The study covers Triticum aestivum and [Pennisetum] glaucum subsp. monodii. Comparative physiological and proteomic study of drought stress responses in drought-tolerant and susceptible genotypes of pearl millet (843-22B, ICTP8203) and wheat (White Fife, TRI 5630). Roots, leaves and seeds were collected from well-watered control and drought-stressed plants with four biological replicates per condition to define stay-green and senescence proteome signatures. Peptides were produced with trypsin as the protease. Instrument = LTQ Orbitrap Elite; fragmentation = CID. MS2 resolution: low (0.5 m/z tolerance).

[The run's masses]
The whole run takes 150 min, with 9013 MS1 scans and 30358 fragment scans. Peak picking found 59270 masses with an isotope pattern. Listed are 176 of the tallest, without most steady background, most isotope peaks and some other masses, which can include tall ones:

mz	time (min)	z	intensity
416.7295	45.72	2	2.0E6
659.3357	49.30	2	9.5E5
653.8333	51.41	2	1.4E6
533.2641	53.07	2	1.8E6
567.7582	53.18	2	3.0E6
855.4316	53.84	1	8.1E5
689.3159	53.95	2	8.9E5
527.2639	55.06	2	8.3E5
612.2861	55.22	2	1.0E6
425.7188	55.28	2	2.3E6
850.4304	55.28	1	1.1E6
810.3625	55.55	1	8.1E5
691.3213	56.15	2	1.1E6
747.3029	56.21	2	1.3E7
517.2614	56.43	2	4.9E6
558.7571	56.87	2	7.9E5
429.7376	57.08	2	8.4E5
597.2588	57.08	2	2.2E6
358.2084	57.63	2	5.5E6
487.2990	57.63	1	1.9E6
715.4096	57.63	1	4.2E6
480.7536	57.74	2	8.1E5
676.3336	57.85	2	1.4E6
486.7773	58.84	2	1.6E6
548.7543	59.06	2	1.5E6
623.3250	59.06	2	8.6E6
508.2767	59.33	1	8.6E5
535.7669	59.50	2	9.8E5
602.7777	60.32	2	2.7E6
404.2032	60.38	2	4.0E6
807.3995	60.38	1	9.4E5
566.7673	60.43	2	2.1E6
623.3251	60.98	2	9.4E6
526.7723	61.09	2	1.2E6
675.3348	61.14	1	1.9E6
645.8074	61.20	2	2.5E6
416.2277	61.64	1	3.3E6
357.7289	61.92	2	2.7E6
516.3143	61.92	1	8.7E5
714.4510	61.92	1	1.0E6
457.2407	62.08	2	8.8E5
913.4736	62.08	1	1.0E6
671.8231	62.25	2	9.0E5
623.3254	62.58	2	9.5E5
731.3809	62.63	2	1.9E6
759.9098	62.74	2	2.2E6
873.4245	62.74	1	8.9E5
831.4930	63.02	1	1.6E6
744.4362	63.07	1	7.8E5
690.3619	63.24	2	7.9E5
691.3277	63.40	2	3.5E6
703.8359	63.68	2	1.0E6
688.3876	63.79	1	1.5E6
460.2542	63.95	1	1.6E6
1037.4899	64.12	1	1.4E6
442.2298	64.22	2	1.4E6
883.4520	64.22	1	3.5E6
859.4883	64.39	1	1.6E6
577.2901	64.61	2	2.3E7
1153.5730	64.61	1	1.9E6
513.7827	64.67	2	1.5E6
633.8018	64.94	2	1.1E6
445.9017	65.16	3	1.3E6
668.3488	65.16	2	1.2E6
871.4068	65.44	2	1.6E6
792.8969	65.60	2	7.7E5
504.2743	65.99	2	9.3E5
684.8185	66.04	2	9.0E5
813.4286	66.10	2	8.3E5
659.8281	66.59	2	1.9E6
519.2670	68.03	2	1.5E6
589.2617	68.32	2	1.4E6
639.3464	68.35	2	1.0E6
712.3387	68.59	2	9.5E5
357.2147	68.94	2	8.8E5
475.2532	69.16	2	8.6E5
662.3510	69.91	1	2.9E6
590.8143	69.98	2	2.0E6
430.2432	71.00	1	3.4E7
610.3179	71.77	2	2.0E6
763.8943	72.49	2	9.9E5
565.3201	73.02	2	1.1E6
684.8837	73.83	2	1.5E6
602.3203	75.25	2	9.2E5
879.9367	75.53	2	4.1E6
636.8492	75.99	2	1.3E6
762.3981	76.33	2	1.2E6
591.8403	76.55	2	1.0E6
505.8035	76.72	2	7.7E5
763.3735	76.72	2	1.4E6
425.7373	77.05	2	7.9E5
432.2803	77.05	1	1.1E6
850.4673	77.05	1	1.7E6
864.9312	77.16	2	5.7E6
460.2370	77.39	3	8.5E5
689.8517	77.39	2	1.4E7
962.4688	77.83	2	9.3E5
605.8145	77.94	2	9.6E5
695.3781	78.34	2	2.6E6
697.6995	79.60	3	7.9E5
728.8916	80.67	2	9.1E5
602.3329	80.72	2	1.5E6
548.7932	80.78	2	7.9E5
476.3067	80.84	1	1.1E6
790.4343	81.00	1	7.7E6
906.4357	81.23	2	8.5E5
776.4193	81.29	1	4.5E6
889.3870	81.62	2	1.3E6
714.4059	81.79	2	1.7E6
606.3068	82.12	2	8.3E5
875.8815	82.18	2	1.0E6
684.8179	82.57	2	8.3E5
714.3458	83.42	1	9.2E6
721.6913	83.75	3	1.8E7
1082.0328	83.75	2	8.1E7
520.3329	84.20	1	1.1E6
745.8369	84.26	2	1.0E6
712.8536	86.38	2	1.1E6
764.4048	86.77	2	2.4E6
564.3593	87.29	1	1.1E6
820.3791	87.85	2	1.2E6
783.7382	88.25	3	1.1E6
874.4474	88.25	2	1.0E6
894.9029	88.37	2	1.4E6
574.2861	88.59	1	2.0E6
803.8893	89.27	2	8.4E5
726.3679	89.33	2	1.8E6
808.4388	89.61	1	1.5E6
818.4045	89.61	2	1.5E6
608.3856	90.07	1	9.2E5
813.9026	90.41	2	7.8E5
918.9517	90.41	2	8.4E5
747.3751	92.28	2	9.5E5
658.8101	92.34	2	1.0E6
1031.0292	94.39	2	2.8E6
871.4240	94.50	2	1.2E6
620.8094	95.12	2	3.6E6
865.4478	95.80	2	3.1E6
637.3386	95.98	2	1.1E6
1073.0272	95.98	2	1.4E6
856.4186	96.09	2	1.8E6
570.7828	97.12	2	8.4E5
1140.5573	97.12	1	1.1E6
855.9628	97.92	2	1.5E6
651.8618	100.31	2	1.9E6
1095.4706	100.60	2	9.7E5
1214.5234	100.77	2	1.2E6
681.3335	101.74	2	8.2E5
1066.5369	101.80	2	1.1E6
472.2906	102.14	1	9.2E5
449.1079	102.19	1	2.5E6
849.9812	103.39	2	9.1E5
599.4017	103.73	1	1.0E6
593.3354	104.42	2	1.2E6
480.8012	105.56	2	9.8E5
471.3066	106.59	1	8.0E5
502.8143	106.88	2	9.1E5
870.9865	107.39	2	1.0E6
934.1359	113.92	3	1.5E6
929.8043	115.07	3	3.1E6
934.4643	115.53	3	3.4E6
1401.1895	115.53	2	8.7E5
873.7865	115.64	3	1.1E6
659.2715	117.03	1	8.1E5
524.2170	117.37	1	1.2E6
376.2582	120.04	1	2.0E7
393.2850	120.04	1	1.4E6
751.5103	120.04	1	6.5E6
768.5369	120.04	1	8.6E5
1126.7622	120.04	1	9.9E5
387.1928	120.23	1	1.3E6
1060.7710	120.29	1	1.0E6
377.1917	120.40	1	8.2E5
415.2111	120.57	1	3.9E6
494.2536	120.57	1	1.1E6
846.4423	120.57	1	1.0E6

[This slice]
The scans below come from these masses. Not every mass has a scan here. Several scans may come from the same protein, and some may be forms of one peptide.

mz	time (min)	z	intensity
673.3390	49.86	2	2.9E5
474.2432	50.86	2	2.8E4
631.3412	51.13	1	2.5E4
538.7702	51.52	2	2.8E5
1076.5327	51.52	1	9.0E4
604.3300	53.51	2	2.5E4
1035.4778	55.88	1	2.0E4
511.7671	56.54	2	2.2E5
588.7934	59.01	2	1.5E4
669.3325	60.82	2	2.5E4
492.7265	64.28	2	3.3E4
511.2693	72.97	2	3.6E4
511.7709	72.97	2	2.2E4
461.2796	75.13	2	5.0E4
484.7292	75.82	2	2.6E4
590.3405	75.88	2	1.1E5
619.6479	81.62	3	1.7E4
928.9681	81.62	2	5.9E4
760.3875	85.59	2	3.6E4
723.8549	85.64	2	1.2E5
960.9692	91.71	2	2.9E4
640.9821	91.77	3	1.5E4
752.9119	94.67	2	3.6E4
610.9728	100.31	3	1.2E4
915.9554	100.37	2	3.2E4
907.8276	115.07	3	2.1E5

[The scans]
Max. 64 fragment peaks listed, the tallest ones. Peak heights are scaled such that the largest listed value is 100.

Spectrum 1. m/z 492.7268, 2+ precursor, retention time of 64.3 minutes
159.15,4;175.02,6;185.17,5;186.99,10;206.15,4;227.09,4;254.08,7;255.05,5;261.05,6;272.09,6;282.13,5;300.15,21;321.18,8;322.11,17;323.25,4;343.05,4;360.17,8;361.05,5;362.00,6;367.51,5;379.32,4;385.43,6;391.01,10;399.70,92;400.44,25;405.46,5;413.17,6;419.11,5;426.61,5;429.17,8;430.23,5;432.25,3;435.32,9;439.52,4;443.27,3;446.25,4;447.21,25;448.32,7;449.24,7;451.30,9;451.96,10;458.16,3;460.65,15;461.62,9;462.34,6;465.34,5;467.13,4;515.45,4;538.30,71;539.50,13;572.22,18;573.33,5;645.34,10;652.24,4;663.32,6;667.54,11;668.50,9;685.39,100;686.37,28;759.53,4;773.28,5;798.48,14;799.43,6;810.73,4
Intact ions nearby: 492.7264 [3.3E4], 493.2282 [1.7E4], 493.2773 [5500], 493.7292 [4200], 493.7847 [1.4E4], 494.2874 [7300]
Candidate peptides:
1. DAIM(+15.99)SEFR, probability 99%
Protein: RNA helicase (CFC21_085606, A0A9R1IE90, Triticum aestivum)
Annotated peaks: a2 at 159.15 | y1 at 175.02 | b2 at 186.99 | a3 at 272.09 | b3-H2O at 282.13 | b3 at 300.15 | y2 at 322.11 | y6^2+ at 399.70 | b4-H2O at 429.17 | y7^2+ at 435.32 | b4 at 447.21 | b4 13C at 448.32 | y3 at 451.30 | y4 at 538.30 | b6-H2O at 645.34 | b6 at 663.32 | y5 at 685.39 | y5 13C at 686.37 | y6 at 798.48 | y6 13C at 799.43

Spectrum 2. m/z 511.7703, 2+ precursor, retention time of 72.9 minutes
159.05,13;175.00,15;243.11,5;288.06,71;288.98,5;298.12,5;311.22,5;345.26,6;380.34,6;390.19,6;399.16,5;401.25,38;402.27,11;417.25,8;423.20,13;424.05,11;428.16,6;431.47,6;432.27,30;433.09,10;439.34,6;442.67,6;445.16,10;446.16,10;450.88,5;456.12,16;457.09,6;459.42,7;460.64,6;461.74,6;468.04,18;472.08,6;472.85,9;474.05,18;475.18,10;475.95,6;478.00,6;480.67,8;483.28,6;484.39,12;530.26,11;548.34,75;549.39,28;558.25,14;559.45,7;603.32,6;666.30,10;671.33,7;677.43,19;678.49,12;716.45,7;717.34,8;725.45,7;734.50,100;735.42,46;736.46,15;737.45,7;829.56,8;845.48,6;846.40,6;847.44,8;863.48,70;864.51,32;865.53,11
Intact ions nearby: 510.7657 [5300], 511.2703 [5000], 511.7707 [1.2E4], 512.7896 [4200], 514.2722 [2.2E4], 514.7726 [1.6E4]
Candidate peptides:
1. SAEGEFLLR with an M+1 precursor, probability 99%
Protein: glycerol kinase (LOC123190794, A0A3B6B850, Triticum aestivum)
Annotated peaks: b2 at 159.05 | y1 at 175.00 | b3 or y2 at 288.06 | b4 at 345.26 | y3 at 401.25 | y3 13C at 402.27 | y7^2+ at 432.27 | a5 at 446.16 | b5-H2O at 456.12 | b5-H2O 13C at 457.09 | y8^2+ at 468.04 | b5 at 474.05 | y4 at 548.34 | y4 13C at 549.39 | b6-H2O at 603.32 | y5 at 677.43 | y6 at 734.50 | y6 13C at 735.42 | y7-H2O at 845.48 | b8 at 847.44 | y7 at 863.48 | y7 13C at 864.51

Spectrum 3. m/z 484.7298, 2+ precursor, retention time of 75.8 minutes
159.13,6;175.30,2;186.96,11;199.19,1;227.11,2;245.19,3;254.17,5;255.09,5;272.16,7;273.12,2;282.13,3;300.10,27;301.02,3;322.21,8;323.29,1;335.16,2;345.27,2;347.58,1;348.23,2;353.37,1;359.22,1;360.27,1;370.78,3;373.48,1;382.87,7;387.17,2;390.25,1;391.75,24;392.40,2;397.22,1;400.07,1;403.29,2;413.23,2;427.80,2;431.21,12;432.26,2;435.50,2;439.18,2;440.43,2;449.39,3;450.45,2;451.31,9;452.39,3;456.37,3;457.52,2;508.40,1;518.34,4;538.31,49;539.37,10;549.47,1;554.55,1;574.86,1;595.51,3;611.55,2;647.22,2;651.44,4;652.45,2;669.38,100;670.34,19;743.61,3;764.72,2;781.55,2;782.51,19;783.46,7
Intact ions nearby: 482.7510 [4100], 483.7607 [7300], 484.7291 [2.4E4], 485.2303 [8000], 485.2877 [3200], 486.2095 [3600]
Compared with scan 1, this peptide measures about 15.99 Da lighter. Recurring here: that scan's b2, b3, y1, y2, y3 and y4. Moved by the same mass, divided by the ion's charge: that scan's b4 to 431.21, b6 to 647.22, y5 to 669.38, y6 to 782.51, y6^2+ to 391.75.
Candidate peptides:
1. DAIMSEFR, probability 99%
Protein: RNA helicase (CFC21_085606, A0A9R1IE90, Triticum aestivum)
Annotated peaks: a2 at 159.13 | y1 at 175.30 | b2 at 186.96 | a3 at 272.16 | b3-H2O at 282.13 | b3 at 300.10 | y2 at 322.21 | y5^2+ at 335.16 | y6^2+ at 391.75 | b4-H2O at 413.23 | b4 at 431.21 | b4 13C at 432.26 | y3 at 451.31 | y3 13C at 452.39 | b5 at 518.34 | y4 at 538.31 | y4 13C at 539.37 | b6 at 647.22 | y5 at 669.38 | y5 13C at 670.34 | y6 at 782.51 | y6 13C at 783.46

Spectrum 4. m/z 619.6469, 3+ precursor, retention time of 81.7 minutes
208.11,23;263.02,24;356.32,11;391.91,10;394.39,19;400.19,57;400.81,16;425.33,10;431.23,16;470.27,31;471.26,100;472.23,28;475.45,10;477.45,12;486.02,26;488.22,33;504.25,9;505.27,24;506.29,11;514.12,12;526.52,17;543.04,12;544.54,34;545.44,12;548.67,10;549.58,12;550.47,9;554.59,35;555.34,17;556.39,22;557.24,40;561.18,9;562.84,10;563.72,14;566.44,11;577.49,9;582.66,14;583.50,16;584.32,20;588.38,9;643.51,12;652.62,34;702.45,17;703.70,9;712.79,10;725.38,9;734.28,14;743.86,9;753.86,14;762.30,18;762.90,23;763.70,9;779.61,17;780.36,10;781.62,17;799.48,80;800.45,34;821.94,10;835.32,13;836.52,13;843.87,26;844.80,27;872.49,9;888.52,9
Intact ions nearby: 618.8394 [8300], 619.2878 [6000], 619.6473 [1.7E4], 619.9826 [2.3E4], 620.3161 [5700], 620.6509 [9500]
Candidate peptides:
1. GIYGYGFEK(+43.01)PSAIQQR, probability 85%
2. something else, probability 15%
Protein: RNA helicase (CFC21_085606, A0A9R1IE90, Triticum aestivum)
Annotated peaks: y3 at 431.23 | y8^2+ at 486.02 | y4 at 544.54 | y4 13C at 545.44 | b5 at 554.59 | y11^2+ at 652.62 | y6 at 702.45 | y12^2+ at 734.28 | y7 at 799.48 | y7 13C at 800.45

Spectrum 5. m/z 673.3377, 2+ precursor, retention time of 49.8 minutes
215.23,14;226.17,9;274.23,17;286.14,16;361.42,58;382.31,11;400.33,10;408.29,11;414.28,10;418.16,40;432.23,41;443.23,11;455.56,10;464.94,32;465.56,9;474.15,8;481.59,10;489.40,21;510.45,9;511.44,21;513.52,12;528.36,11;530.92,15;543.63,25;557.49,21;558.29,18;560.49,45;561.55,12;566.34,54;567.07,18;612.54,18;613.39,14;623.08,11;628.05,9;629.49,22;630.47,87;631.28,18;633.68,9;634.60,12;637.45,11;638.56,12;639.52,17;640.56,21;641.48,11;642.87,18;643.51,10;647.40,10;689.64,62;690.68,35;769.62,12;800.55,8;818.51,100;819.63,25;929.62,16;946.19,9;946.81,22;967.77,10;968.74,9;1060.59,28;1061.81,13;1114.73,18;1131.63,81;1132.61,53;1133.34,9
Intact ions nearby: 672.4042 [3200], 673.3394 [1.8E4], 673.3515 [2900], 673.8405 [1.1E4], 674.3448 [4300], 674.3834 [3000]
Candidate peptides:
1. TIANQEEQASVR, probability 99%
Protein: Uncharacterized protein (CAMPLR22A2D_LOCUS4199, A0A9R1JHS7, Triticum aestivum)
Annotated peaks: b2 at 215.23 | y2 at 274.23 | b3 at 286.14 | y3 at 361.42 | b4-H2O at 382.31 | b4 at 400.33 | y4-H2O at 414.28 | y4 at 432.23 | y8^2+ at 474.15 | b5-H2O at 510.45 | b5-NH3 at 511.44 | b5 at 528.36 | y9^2+ at 530.92 | y5 at 560.49 | y5 13C at 561.55 | y10^2+ at 566.34 | y11^2+ at 623.08 | b6-H2O at 639.52 | y6 at 689.64 | y6 13C at 690.68 | y7-H2O at 800.55 | y7 at 818.51 | y7 13C at 819.63 | y9 at 1060.59 | y10 at 1131.63 | y10 13C at 1132.61

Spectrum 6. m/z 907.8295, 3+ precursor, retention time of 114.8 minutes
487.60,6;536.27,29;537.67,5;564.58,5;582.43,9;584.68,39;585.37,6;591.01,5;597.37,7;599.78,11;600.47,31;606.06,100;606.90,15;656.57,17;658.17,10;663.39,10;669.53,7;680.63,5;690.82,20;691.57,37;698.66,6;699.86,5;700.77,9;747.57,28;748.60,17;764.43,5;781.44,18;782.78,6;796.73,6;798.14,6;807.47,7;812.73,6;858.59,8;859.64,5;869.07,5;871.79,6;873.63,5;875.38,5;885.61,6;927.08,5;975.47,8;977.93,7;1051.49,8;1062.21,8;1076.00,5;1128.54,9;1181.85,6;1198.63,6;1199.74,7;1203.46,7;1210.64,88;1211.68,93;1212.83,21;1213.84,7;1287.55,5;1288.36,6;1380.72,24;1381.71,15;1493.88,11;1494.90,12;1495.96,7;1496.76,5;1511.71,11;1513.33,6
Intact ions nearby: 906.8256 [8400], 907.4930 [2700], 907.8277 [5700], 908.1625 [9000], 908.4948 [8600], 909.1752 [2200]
Candidate peptides: unidentified

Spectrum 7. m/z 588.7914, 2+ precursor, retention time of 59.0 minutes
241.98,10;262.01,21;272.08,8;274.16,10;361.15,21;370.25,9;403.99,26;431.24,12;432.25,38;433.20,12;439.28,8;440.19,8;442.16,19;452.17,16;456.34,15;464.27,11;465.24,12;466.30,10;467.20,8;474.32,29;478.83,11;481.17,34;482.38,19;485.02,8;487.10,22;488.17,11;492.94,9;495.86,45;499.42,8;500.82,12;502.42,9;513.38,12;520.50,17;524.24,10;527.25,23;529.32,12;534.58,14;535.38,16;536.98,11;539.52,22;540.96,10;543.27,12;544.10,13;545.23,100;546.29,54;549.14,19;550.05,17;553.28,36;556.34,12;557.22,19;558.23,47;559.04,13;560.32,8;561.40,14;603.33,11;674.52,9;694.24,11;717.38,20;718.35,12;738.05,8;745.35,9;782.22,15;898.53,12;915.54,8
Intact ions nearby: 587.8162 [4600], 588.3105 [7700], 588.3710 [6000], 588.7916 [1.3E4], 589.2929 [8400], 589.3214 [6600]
Candidate peptides:
1. GESWNK(+43.01)AVSR, probability 90%
Protein: glycerol kinase (LOC123190794, A0A3B6B850, Triticum aestivum)
Annotated peaks: y2 at 262.01 | b3 at 274.16 | y3 at 361.15 | y4 at 432.25 | y4 13C at 433.20 | b4-H2O at 442.16 | y8^2+ at 495.86 | b5-NH3 at 557.22 | y5 at 603.33 | y6 at 717.38 | y6 13C at 718.35 | b6 at 745.35 | b8 at 915.54

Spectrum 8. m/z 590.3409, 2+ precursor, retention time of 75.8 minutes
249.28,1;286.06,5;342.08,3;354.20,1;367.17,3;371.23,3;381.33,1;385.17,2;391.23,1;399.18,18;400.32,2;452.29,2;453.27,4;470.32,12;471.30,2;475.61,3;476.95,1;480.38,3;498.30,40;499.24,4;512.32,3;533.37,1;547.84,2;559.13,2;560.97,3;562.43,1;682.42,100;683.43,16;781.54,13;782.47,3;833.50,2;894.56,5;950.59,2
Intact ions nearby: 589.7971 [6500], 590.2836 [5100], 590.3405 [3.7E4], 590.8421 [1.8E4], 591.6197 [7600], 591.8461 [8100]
Candidate peptides:
1. GVEIVPDPVVR, probability 99%
Protein: MD-2-related lipid-recognition domain-containing protein (CFC21_079891, A0A9R1I0U4, Triticum aestivum)
Annotated peaks: b3 at 286.06 | a4 at 371.23 | b4 at 399.18 | b4 13C at 400.32 | y4-H2O at 452.29 | y4-NH3 at 453.27 | y4 at 470.32 | y4 13C at 471.30 | b5-H2O at 480.38 | b5 at 498.30 | b5 13C at 499.24 | y9^2+ at 512.32 | y6 at 682.42 | y6 13C at 683.43 | y7 at 781.54 | y7 13C at 782.47 | y8 at 894.56

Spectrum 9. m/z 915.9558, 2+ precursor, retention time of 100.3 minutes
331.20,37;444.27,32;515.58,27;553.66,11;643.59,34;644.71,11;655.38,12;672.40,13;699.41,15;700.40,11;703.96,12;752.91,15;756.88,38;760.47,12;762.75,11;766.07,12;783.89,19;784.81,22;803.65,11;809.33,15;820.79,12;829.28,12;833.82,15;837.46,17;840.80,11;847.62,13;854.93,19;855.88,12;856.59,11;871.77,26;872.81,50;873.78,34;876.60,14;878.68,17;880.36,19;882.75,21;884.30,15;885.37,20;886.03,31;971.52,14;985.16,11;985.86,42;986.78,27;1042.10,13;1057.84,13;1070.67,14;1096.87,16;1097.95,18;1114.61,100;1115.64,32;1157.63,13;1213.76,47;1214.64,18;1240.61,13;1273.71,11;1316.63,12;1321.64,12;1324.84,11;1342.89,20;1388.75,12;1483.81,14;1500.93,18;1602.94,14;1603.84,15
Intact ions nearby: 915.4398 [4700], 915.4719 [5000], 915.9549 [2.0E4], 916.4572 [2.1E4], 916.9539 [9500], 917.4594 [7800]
Candidate peptides:
1. GK(+43.01)MEEVENDLQALGVR, probability 80%
2. (+43.01)-GKMEEVENDLQALGVR, probability 5%
Same sequence; the site is what is uncertain.
Protein: Uncharacterized protein (CAMPLR22A2D_LOCUS4199, A0A9R1JHS7, Triticum aestivum)
Annotated peaks, taking the likeliest candidate: y3 at 331.20 | y4 at 444.27 | y5 at 515.58 | y6 at 643.59 | y6 13C at 644.71 | b6-H2O at 699.41 | y7 at 756.88 | b15^2+ or b7-NH3 at 829.28 | y8 at 871.77 | y9 at 985.86 | y9 13C at 986.78 | y10 at 1114.61 | y10 13C at 1115.64 | y11 at 1213.76 | y11 13C at 1214.64 | b11 at 1316.63 | y12-H2O at 1324.84 | y12 at 1342.89 | b13-NH3 at 1483.81 | b13 at 1500.93 | y14 at 1602.94 | y14 13C at 1603.84

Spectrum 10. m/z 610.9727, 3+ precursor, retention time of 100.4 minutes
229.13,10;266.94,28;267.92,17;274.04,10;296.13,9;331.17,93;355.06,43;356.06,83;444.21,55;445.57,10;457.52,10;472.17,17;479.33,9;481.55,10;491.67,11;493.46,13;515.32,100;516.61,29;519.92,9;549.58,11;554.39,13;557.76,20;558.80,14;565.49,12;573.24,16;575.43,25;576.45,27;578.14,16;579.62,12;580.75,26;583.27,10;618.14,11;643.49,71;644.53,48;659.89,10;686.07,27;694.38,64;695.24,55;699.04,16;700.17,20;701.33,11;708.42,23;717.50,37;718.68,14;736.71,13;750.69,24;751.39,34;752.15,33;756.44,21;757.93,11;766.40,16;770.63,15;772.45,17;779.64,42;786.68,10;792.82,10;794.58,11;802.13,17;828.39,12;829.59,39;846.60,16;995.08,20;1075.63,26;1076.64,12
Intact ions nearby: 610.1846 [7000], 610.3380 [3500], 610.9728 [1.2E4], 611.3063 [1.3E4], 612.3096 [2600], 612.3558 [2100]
Candidate peptides:
1. GK(+43.01)MEEVENDLQALGVR, probability 85%
2. (+43.01)-GKMEEVENDLQALGVR, probability 5%
Same sequence; the site is what is uncertain.
Protein: Uncharacterized protein (CAMPLR22A2D_LOCUS4199, A0A9R1JHS7, Triticum aestivum)
Annotated peaks, taking the likeliest candidate: b2 at 229.13 | y2 at 274.04 | y3 at 331.17 | y4 at 444.21 | y9^2+ at 493.46 | y5 at 515.32 | y10^2+ at 557.76 | b5 at 618.14 | y6 at 643.49 | b12^2+ at 694.38 | b6 at 717.50 | b6 13C at 718.68 | y13^2+ at 736.71 | y7 at 756.44 | b14^2+ at 779.64 | y14^2+ at 802.13 | b7-H2O at 828.39

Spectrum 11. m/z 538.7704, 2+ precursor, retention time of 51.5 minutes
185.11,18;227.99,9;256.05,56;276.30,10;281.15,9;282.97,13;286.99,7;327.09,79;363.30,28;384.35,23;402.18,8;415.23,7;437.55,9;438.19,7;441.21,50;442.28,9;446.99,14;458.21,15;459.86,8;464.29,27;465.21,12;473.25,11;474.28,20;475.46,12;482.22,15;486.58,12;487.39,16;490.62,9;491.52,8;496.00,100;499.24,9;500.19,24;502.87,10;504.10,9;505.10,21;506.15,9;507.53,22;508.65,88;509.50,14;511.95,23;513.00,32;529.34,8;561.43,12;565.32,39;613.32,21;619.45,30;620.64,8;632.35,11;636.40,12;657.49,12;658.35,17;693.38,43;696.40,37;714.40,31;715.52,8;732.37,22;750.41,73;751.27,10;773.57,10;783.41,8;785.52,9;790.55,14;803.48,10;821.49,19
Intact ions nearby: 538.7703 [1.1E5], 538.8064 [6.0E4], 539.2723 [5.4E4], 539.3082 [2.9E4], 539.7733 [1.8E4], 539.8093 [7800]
Candidate peptides:
1. (+42.01)-AAAAGGATTSTR, probability 99%
Protein: RNA helicase (CFC21_085606, A0A9R1IE90, Triticum aestivum)
Annotated peaks: b2 at 185.11 | b3 at 256.05 | y2 at 276.30 | b4 at 327.09 | y3 at 363.30 | b5 at 384.35 | b6 at 441.21 | b6 13C at 442.28 | y10^2+ at 446.99 | y4 at 464.29 | y5 at 565.32 | b8 at 613.32 | y6 at 636.40 | y7 at 693.38 | b9-H2O at 696.40 | b9 at 714.40 | b9 13C at 715.52 | y8-H2O at 732.37 | y8 at 750.41 | y8 13C at 751.27 | b10-H2O at 783.41 | y9 at 821.49

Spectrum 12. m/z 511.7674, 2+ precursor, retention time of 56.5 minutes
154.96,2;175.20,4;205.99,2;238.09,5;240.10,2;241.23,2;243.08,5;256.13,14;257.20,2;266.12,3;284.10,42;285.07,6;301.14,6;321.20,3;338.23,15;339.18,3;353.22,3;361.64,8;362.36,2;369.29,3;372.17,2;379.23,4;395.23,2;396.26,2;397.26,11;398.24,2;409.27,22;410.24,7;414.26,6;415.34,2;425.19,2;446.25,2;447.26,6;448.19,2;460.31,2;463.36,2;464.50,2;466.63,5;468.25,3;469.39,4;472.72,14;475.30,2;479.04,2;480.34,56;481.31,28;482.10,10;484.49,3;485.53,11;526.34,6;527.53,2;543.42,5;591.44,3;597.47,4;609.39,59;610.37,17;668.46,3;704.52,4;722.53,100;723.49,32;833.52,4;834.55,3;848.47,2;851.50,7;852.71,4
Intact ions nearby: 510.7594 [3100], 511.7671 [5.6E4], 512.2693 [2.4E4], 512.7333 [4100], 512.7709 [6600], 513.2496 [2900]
Candidate peptides:
1. K(+43.01)ELEAAYR, probability 65%
2. (+43.01)-KELEAAYR, probability 25%
Same sequence; the site is what is uncertain.
Protein: Uncharacterized protein (CAMPLR22A2D_LOCUS4199, A0A9R1JHS7, Triticum aestivum)
Annotated peaks, taking the likeliest candidate: y1 at 175.20 | b2-NH3 at 284.10 | b2 at 301.14 | y2-NH3 at 321.20 | y2 at 338.23 | y6^2+ at 361.64 | b3-H2O at 396.26 | b3-NH3 at 397.26 | b3-NH3 13C at 398.24 | y3 at 409.27 | y3 13C at 410.24 | b3 at 414.26 | b3 13C at 415.34 | y4 at 480.34 | b4-NH3 at 526.34 | b4-NH3 13C at 527.53 | b4 at 543.42 | y5-H2O at 591.44 | y5 at 609.39 | y5 13C at 610.37 | b6-NH3 at 668.46 | y6-H2O at 704.52 | y6 at 722.53 | y6 13C at 723.49 | y7-H2O at 833.52 | b7 at 848.47 | y7 at 851.50

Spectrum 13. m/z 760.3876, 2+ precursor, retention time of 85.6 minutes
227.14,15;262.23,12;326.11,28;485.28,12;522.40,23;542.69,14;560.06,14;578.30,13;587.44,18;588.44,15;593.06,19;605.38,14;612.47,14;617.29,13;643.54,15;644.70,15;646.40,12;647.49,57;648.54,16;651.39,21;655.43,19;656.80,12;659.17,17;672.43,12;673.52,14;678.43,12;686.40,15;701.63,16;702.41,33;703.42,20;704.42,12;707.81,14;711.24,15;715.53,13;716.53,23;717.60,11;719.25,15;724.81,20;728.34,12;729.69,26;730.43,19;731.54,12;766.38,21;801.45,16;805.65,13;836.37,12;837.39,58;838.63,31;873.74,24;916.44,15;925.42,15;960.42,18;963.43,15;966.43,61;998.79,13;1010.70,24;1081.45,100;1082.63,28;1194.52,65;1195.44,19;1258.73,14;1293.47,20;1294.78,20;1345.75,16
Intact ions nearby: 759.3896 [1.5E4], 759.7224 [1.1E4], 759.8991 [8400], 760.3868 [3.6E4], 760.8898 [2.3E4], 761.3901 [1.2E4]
Candidate peptides:
1. LLVLDEADEM(+15.99)LSR, probability 99%
Protein: RNA helicase (CFC21_085606, A0A9R1IE90, Triticum aestivum)
Annotated peaks: b2 at 227.14 | y2 at 262.23 | b3 at 326.11 | y4 at 522.40 | y11^2+ at 647.49 | y5 at 651.39 | a6 at 655.43 | y6 at 766.38 | y7 at 837.39 | y8 at 966.43 | y9 at 1081.45 | y9 13C at 1082.63 | y10 at 1194.52 | y10 13C at 1195.44 | b11 at 1258.73 | y11 at 1293.47 | b12 at 1345.75

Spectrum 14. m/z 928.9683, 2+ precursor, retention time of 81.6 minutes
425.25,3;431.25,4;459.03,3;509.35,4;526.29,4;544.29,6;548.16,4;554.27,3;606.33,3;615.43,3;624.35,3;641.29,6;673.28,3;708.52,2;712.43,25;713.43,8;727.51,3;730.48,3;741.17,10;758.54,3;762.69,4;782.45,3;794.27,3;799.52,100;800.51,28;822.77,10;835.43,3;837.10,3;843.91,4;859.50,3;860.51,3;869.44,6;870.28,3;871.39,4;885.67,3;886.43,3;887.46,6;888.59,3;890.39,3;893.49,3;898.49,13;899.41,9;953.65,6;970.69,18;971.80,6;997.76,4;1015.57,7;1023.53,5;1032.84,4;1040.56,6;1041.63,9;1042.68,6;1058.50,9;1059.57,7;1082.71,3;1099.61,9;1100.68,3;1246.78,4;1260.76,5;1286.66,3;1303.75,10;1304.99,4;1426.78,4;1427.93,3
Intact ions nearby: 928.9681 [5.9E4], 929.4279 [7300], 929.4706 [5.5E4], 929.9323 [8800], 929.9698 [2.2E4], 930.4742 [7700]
The same neutral mass as scan 4, in a different charge state and at about the same time. Shared peaks include that scan's b5, y3, y4 and y7.
Candidate peptides:
1. GIYGYGFEK(+43.01)PSAIQQR, probability 90%
Protein: RNA helicase (CFC21_085606, A0A9R1IE90, Triticum aestivum)
Annotated peaks: y3 at 431.25 | y4 at 544.29 | b5 at 554.27 | y5 at 615.43 | a7 at 730.48 | b7 at 758.54 | y7-NH3 at 782.45 | y7 at 799.52 | y7 13C at 800.51 | a8 at 859.50 | b8-H2O at 869.44 | b8-H2O 13C at 870.28 | b8 at 887.46 | b8 13C at 888.59 | y8-NH3 at 953.65 | y8 at 970.69 | y8 13C at 971.80 | b9-H2O at 1040.56 | b9-NH3 at 1041.63 | b9-NH3 13C at 1042.68 | b9 at 1058.50 | b9 13C at 1059.57 | y9-NH3 at 1082.71 | y9 at 1099.61 | y9 13C at 1100.68 | y10 at 1246.78 | y11-NH3 at 1286.66 | y11 at 1303.75 | b13 at 1426.78 | b13 13C at 1427.93

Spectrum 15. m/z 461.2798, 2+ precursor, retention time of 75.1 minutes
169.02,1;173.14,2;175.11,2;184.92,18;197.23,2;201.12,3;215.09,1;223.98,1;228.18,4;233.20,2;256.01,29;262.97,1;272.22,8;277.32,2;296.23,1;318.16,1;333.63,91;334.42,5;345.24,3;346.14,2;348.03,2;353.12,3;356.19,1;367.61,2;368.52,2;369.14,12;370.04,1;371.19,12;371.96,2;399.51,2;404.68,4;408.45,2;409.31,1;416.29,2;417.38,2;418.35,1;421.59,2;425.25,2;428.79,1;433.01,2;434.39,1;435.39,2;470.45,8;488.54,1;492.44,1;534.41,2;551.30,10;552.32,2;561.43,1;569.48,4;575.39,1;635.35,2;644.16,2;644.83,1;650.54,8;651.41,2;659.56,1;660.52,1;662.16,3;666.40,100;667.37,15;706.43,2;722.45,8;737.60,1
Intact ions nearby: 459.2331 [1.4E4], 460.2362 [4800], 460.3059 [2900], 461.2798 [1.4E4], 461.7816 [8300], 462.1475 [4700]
Candidate peptides:
1. (+42.01)-AAAPVVVPR, probability 99%
Protein: NADP-dependent oxidoreductase domain-containing protein (CAMPLR22A2D_LOCUS3380, A0A9R1ETY7, Triticum aestivum)
Annotated peaks: b2 at 184.92 | a3 at 228.18 | b3 at 256.01 | y2 at 272.22 | y6^2+ at 333.63 | y7^2+ at 369.14 | y3 at 371.19 | y4 at 470.45 | b6 at 551.30 | b6 13C at 552.32 | y5 at 569.48 | b7 at 650.54 | b7 13C at 651.41 | y6 at 666.40 | y6 13C at 667.37

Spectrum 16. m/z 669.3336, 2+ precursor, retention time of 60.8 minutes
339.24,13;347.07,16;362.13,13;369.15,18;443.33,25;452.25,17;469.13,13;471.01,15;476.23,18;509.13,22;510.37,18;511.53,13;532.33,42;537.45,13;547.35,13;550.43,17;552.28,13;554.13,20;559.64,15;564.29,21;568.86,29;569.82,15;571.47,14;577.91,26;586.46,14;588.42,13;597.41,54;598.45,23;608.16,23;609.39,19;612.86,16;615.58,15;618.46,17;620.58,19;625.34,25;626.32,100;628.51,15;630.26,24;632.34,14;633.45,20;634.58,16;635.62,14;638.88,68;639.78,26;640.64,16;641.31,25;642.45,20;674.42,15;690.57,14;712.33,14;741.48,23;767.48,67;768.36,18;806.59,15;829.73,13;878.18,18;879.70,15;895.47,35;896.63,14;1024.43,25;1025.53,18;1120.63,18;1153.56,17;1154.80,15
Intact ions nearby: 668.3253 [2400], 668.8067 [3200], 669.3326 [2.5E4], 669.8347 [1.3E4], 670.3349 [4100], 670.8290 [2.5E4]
Candidate peptides:
1. LAEEQVASYEAK, probability 98%
Protein: Uncharacterized protein (CAMPLR22A2D_LOCUS4199, A0A9R1JHS7, Triticum aestivum)
Annotated peaks: b4 at 443.33 | y4 at 510.37 | b5 at 571.47 | y5 at 597.41 | y5 13C at 598.45 | y11^2+ at 612.86 | b7 at 741.48 | y7 at 767.48 | y7 13C at 768.36 | y8 at 895.47 | y8 13C at 896.63 | y9 at 1024.43 | y9 13C at 1025.53 | b10 at 1120.63 | y10 at 1153.56

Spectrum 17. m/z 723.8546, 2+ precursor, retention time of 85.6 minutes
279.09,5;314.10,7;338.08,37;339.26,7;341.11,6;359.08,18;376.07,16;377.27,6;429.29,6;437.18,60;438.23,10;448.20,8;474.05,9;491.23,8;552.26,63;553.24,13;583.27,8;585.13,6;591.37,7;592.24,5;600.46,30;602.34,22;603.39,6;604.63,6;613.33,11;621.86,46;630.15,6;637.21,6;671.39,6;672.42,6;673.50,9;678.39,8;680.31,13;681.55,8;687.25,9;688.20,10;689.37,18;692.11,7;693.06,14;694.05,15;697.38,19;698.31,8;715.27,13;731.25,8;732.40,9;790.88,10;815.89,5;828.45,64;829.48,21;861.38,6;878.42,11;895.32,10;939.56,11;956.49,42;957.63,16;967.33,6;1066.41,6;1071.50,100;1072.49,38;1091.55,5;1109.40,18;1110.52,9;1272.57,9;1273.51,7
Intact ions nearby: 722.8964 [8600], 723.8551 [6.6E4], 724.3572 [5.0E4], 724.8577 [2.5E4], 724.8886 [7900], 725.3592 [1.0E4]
Candidate peptides:
1. GFK(+43.01)DQIYDVYR, probability 80%
2. (+43.01)-GFKDQIYDVYR, probability 5%
Same sequence; the site is what is uncertain.
Protein: RNA helicase (CFC21_085606, A0A9R1IE90, Triticum aestivum)
Annotated peaks, taking the likeliest candidate: y2 at 338.08 | b3-NH3 at 359.08 | b3 at 376.07 | y3 at 437.18 | y3 13C at 438.23 | b7^2+ at 448.20 | b4-NH3 at 474.05 | b4 at 491.23 | y4 at 552.26 | y4 13C at 553.24 | y9^2+ at 621.86 | b6 at 732.40 | y6 at 828.45 | y6 13C at 829.48 | b7-NH3 at 878.42 | b7 at 895.32 | y7 at 956.49 | y7 13C at 957.63 | y8 at 1071.50 | y8 13C at 1072.49 | b9-H2O at 1091.55 | b9 at 1109.40 | b9 13C at 1110.52 | b10 at 1272.57 | b10 13C at 1273.51

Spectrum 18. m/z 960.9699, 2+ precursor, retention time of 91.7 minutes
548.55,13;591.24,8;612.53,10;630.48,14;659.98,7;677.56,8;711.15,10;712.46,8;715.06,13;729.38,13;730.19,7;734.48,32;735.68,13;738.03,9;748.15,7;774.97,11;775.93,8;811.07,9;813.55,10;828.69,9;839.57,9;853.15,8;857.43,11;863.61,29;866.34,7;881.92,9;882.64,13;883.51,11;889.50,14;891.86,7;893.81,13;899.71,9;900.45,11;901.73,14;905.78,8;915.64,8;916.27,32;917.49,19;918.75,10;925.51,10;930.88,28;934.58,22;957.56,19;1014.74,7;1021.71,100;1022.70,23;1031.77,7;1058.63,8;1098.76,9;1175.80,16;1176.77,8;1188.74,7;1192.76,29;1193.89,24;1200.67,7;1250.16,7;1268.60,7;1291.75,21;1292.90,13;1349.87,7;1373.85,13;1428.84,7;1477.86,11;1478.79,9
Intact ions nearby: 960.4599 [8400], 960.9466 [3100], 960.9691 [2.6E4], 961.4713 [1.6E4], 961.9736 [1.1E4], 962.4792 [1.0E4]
Candidate peptides:
1. DAGEAGEVK(+43.01)SAEGEFLLR, probability 90%
Protein: glycerol kinase (LOC123190794, A0A3B6B850, Triticum aestivum)
Annotated peaks: y4 at 548.55 | b7 at 630.48 | y5 at 677.56 | y12^2+ at 711.15 | b8-NH3 at 712.46 | b8 at 729.38 | b8 13C at 730.19 | y6 at 734.48 | y15^2+ at 839.57 | y7 at 863.61 | b9-H2O at 882.64 | b9 at 900.45 | y8 at 934.58 | y9 at 1021.71 | y9 13C at 1022.70 | b11 at 1058.63 | y10-NH3 at 1175.80 | y10-NH3 13C at 1176.77 | y10 at 1192.76 | y10 13C at 1193.89 | y11 at 1291.75 | y11 13C at 1292.90 | b14 at 1373.85 | y13 at 1477.86 | y13 13C at 1478.79

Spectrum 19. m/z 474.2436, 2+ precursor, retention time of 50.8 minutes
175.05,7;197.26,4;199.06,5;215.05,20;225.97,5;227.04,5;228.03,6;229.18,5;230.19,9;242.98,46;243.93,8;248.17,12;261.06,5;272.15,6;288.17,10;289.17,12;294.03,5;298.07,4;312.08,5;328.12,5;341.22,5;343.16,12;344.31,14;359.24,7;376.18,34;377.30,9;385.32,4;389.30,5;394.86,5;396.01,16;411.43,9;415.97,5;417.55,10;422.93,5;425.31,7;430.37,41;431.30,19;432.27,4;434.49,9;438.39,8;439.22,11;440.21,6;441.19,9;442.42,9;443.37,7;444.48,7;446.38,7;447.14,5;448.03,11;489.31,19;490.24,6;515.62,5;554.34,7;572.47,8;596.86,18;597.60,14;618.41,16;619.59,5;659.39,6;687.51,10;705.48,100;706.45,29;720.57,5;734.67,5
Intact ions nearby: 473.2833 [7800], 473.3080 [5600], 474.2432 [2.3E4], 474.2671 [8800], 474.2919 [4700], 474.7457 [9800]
Candidate peptides:
1. LESELSGGR, probability 99%
Protein: glycerol kinase (LOC123190794, A0A3B6B850, Triticum aestivum)
Annotated peaks: y1 at 175.05 | a2 or y2-NH3 at 215.05 | b2 at 242.98 | y3-NH3 at 272.15 | y3 at 289.17 | b3-H2O at 312.08 | y4-NH3 at 359.24 | y4 at 376.18 | y4 13C at 377.30 | b4-H2O at 441.19 | y5 at 489.31 | y5 13C at 490.24 | b5-H2O at 554.34 | b5 at 572.47 | y6 at 618.41 | y6 13C at 619.59 | b6 at 659.39 | y7 at 705.48 | y7 13C at 706.45

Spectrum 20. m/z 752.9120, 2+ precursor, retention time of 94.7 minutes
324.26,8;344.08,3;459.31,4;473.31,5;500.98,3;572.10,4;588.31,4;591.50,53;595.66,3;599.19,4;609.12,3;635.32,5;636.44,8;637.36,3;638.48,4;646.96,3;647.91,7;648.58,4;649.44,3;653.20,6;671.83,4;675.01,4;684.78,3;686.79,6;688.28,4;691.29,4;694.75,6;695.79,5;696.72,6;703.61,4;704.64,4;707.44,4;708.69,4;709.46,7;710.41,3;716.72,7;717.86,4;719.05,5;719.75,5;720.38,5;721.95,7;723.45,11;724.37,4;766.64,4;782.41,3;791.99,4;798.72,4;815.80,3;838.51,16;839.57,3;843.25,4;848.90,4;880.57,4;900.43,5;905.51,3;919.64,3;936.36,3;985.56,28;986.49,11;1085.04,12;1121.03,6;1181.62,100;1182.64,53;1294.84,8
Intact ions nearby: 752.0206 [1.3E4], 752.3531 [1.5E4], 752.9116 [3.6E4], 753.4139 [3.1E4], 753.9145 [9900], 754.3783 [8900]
Candidate peptides:
1. IPIPVFDSYGIGAR, probability 99%
Protein: Nucleoside phosphorylase domain-containing protein (LOC123165959, A0A3B6TBT3, Triticum aestivum)
Annotated peaks: b3 at 324.26 | y5 at 473.31 | y11^2+ at 591.50 | y6 at 636.44 | y6 13C at 637.36 | y12^2+ at 647.91 | y7 at 723.45 | y7 13C at 724.37 | y8 at 838.51 | y8 13C at 839.57 | y9 at 985.56 | y9 13C at 986.49 | y11 at 1181.62 | y11 13C at 1182.64 | y12 at 1294.84

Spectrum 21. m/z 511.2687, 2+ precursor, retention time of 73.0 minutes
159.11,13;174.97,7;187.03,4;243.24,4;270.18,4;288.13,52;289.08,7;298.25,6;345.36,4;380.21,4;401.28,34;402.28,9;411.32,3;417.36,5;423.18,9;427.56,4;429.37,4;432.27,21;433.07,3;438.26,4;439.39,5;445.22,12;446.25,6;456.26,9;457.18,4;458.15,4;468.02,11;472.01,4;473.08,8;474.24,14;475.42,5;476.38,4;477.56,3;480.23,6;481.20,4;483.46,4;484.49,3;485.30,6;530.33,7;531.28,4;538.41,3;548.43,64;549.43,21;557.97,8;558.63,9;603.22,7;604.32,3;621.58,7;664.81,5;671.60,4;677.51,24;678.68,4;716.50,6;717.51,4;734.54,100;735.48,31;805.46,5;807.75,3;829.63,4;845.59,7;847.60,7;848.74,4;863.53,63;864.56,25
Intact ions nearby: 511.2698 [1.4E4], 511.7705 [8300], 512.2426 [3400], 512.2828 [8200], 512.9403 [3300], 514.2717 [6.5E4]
Relative to scan 18, this peptide measures about 899.40 Da lighter. Shared peaks include that scan's y4, y5, y6 and y7. Moved by the same mass: scan 18's b11 to 159.11 (b2 here), b14 to 474.24 (b5 here).
Candidate peptides:
1. SAEGEFLLR, probability 99%
Protein: glycerol kinase (LOC123190794, A0A3B6B850, Triticum aestivum)
Annotated peaks: b2 at 159.11 | b3 or y2 at 288.13 | b4 at 345.36 | y3 at 401.28 | y3 13C at 402.28 | y7^2+ at 432.27 | b5-H2O at 456.26 | y8^2+ at 468.02 | b5 at 474.24 | b5 13C at 475.42 | y4 at 548.43 | y4 13C at 549.43 | b6-H2O at 603.22 | b6-H2O 13C at 604.32 | y5 at 677.51 | y5 13C at 678.68 | y6 at 734.54 | y6 13C at 735.48 | y7-H2O at 845.59 | b8 at 847.60 | b8 13C at 848.74 | y7 at 863.53 | y7 13C at 864.56

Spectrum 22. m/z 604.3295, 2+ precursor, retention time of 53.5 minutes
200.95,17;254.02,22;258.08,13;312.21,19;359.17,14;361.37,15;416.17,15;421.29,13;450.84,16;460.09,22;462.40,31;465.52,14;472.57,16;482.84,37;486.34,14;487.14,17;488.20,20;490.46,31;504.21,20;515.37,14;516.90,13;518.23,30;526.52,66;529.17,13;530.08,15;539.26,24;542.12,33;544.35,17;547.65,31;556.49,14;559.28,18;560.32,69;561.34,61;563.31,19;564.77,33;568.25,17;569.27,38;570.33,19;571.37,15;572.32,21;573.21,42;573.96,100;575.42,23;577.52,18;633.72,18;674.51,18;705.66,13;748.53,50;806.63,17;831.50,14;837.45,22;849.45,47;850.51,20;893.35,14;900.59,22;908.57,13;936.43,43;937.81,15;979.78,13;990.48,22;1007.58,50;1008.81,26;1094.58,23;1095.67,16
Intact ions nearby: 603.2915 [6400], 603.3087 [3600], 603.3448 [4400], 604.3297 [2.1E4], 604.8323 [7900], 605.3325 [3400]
Candidate peptides:
1. ISASTDK(+43.01)TITK, probability 85%
2. something else, probability 15%
Protein: MD-2-related lipid-recognition domain-containing protein (CFC21_079891, A0A9R1I0U4, Triticum aestivum)
Annotated peaks: b4 at 359.17 | y3 at 361.37 | b5 or y8-H2O^2+ at 460.09 | y4 at 462.40 | b6 at 575.42 | y6 at 748.53 | y7-H2O at 831.50 | y7 at 849.45 | y7 13C at 850.51 | y8 at 936.43 | y9 at 1007.58 | y10 at 1094.58 | y10 13C at 1095.67

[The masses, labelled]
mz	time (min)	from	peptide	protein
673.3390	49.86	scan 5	TIANQEEQASVR	Uncharacterized protein (A0A9R1JHS7)
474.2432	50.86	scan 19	LESELSGGR	glycerol kinase (A0A3B6B850)
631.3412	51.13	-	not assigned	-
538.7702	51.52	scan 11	(+42.01)-AAAAGGATTSTR	RNA helicase (A0A9R1IE90)
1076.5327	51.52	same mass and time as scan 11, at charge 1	(+42.01)-AAAAGGATTSTR	RNA helicase (A0A9R1IE90)
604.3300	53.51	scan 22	ISASTDK(+43.01)TITK	MD-2-related lipid-recognition domain-containing protein (A0A9R1I0U4)
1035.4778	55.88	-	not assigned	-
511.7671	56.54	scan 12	K(+43.01)ELEAAYR (site uncertain)	Uncharacterized protein (A0A9R1JHS7)
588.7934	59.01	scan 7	GESWNK(+43.01)AVSR	glycerol kinase (A0A3B6B850)
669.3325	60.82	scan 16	LAEEQVASYEAK	Uncharacterized protein (A0A9R1JHS7)
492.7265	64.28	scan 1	DAIM(+15.99)SEFR	RNA helicase (A0A9R1IE90)
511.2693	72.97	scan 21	SAEGEFLLR	glycerol kinase (A0A3B6B850)
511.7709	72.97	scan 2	SAEGEFLLR with an M+1 precursor	glycerol kinase (A0A3B6B850)
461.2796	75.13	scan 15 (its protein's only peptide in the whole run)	(+42.01)-AAAPVVVPR	NADP-dependent oxidoreductase domain-containing protein (A0A9R1ETY7) (rests on one peptide)
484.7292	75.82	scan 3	DAIMSEFR	RNA helicase (A0A9R1IE90)
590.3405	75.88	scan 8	GVEIVPDPVVR	MD-2-related lipid-recognition domain-containing protein (A0A9R1I0U4)
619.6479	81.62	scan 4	GIYGYGFEK(+43.01)PSAIQQR	RNA helicase (A0A9R1IE90)
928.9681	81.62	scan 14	GIYGYGFEK(+43.01)PSAIQQR	RNA helicase (A0A9R1IE90)
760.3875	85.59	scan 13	LLVLDEADEM(+15.99)LSR	RNA helicase (A0A9R1IE90)
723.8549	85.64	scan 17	GFK(+43.01)DQIYDVYR (site uncertain)	RNA helicase (A0A9R1IE90)
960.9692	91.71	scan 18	DAGEAGEVK(+43.01)SAEGEFLLR	glycerol kinase (A0A3B6B850)
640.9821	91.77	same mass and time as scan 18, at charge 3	DAGEAGEVK(+43.01)SAEGEFLLR	glycerol kinase (A0A3B6B850)
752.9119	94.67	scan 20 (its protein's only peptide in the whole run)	IPIPVFDSYGIGAR	Nucleoside phosphorylase domain-containing protein (A0A3B6TBT3) (rests on one peptide)
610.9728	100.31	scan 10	GK(+43.01)MEEVENDLQALGVR (site uncertain)	Uncharacterized protein (A0A9R1JHS7)
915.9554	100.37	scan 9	GK(+43.01)MEEVENDLQALGVR (site uncertain)	Uncharacterized protein (A0A9R1JHS7)
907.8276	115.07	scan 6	not assigned	-

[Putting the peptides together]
- Scans 1, 3, 4, 11, 13, 14 and 17: 5 peptides of RNA helicase (CFC21_085606, A0A9R1IE90, Triticum aestivum). These scans cover residues 2-13, 54-69, 185-208 and 319-326 of its 413 residues.
- Scans 2, 7, 18, 19 and 21: 4 peptides of glycerol kinase (LOC123190794, A0A3B6B850, Triticum aestivum). These scans cover residues 125-133, 422-439 and 516-525 of its 534 residues.
- Scans 5, 9, 10, 12 and 16: 4 peptides of Uncharacterized protein (CAMPLR22A2D_LOCUS4199, A0A9R1JHS7, Triticum aestivum). These scans cover residues 910-925, 995-1006 and 1598-1617 of its 1785 residues.
- Scans 8 and 22: 2 peptides of MD-2-related lipid-recognition domain-containing protein (CFC21_079891, A0A9R1I0U4, Triticum aestivum). These scans cover residues 44-54 and 62-72 of its 154 residues.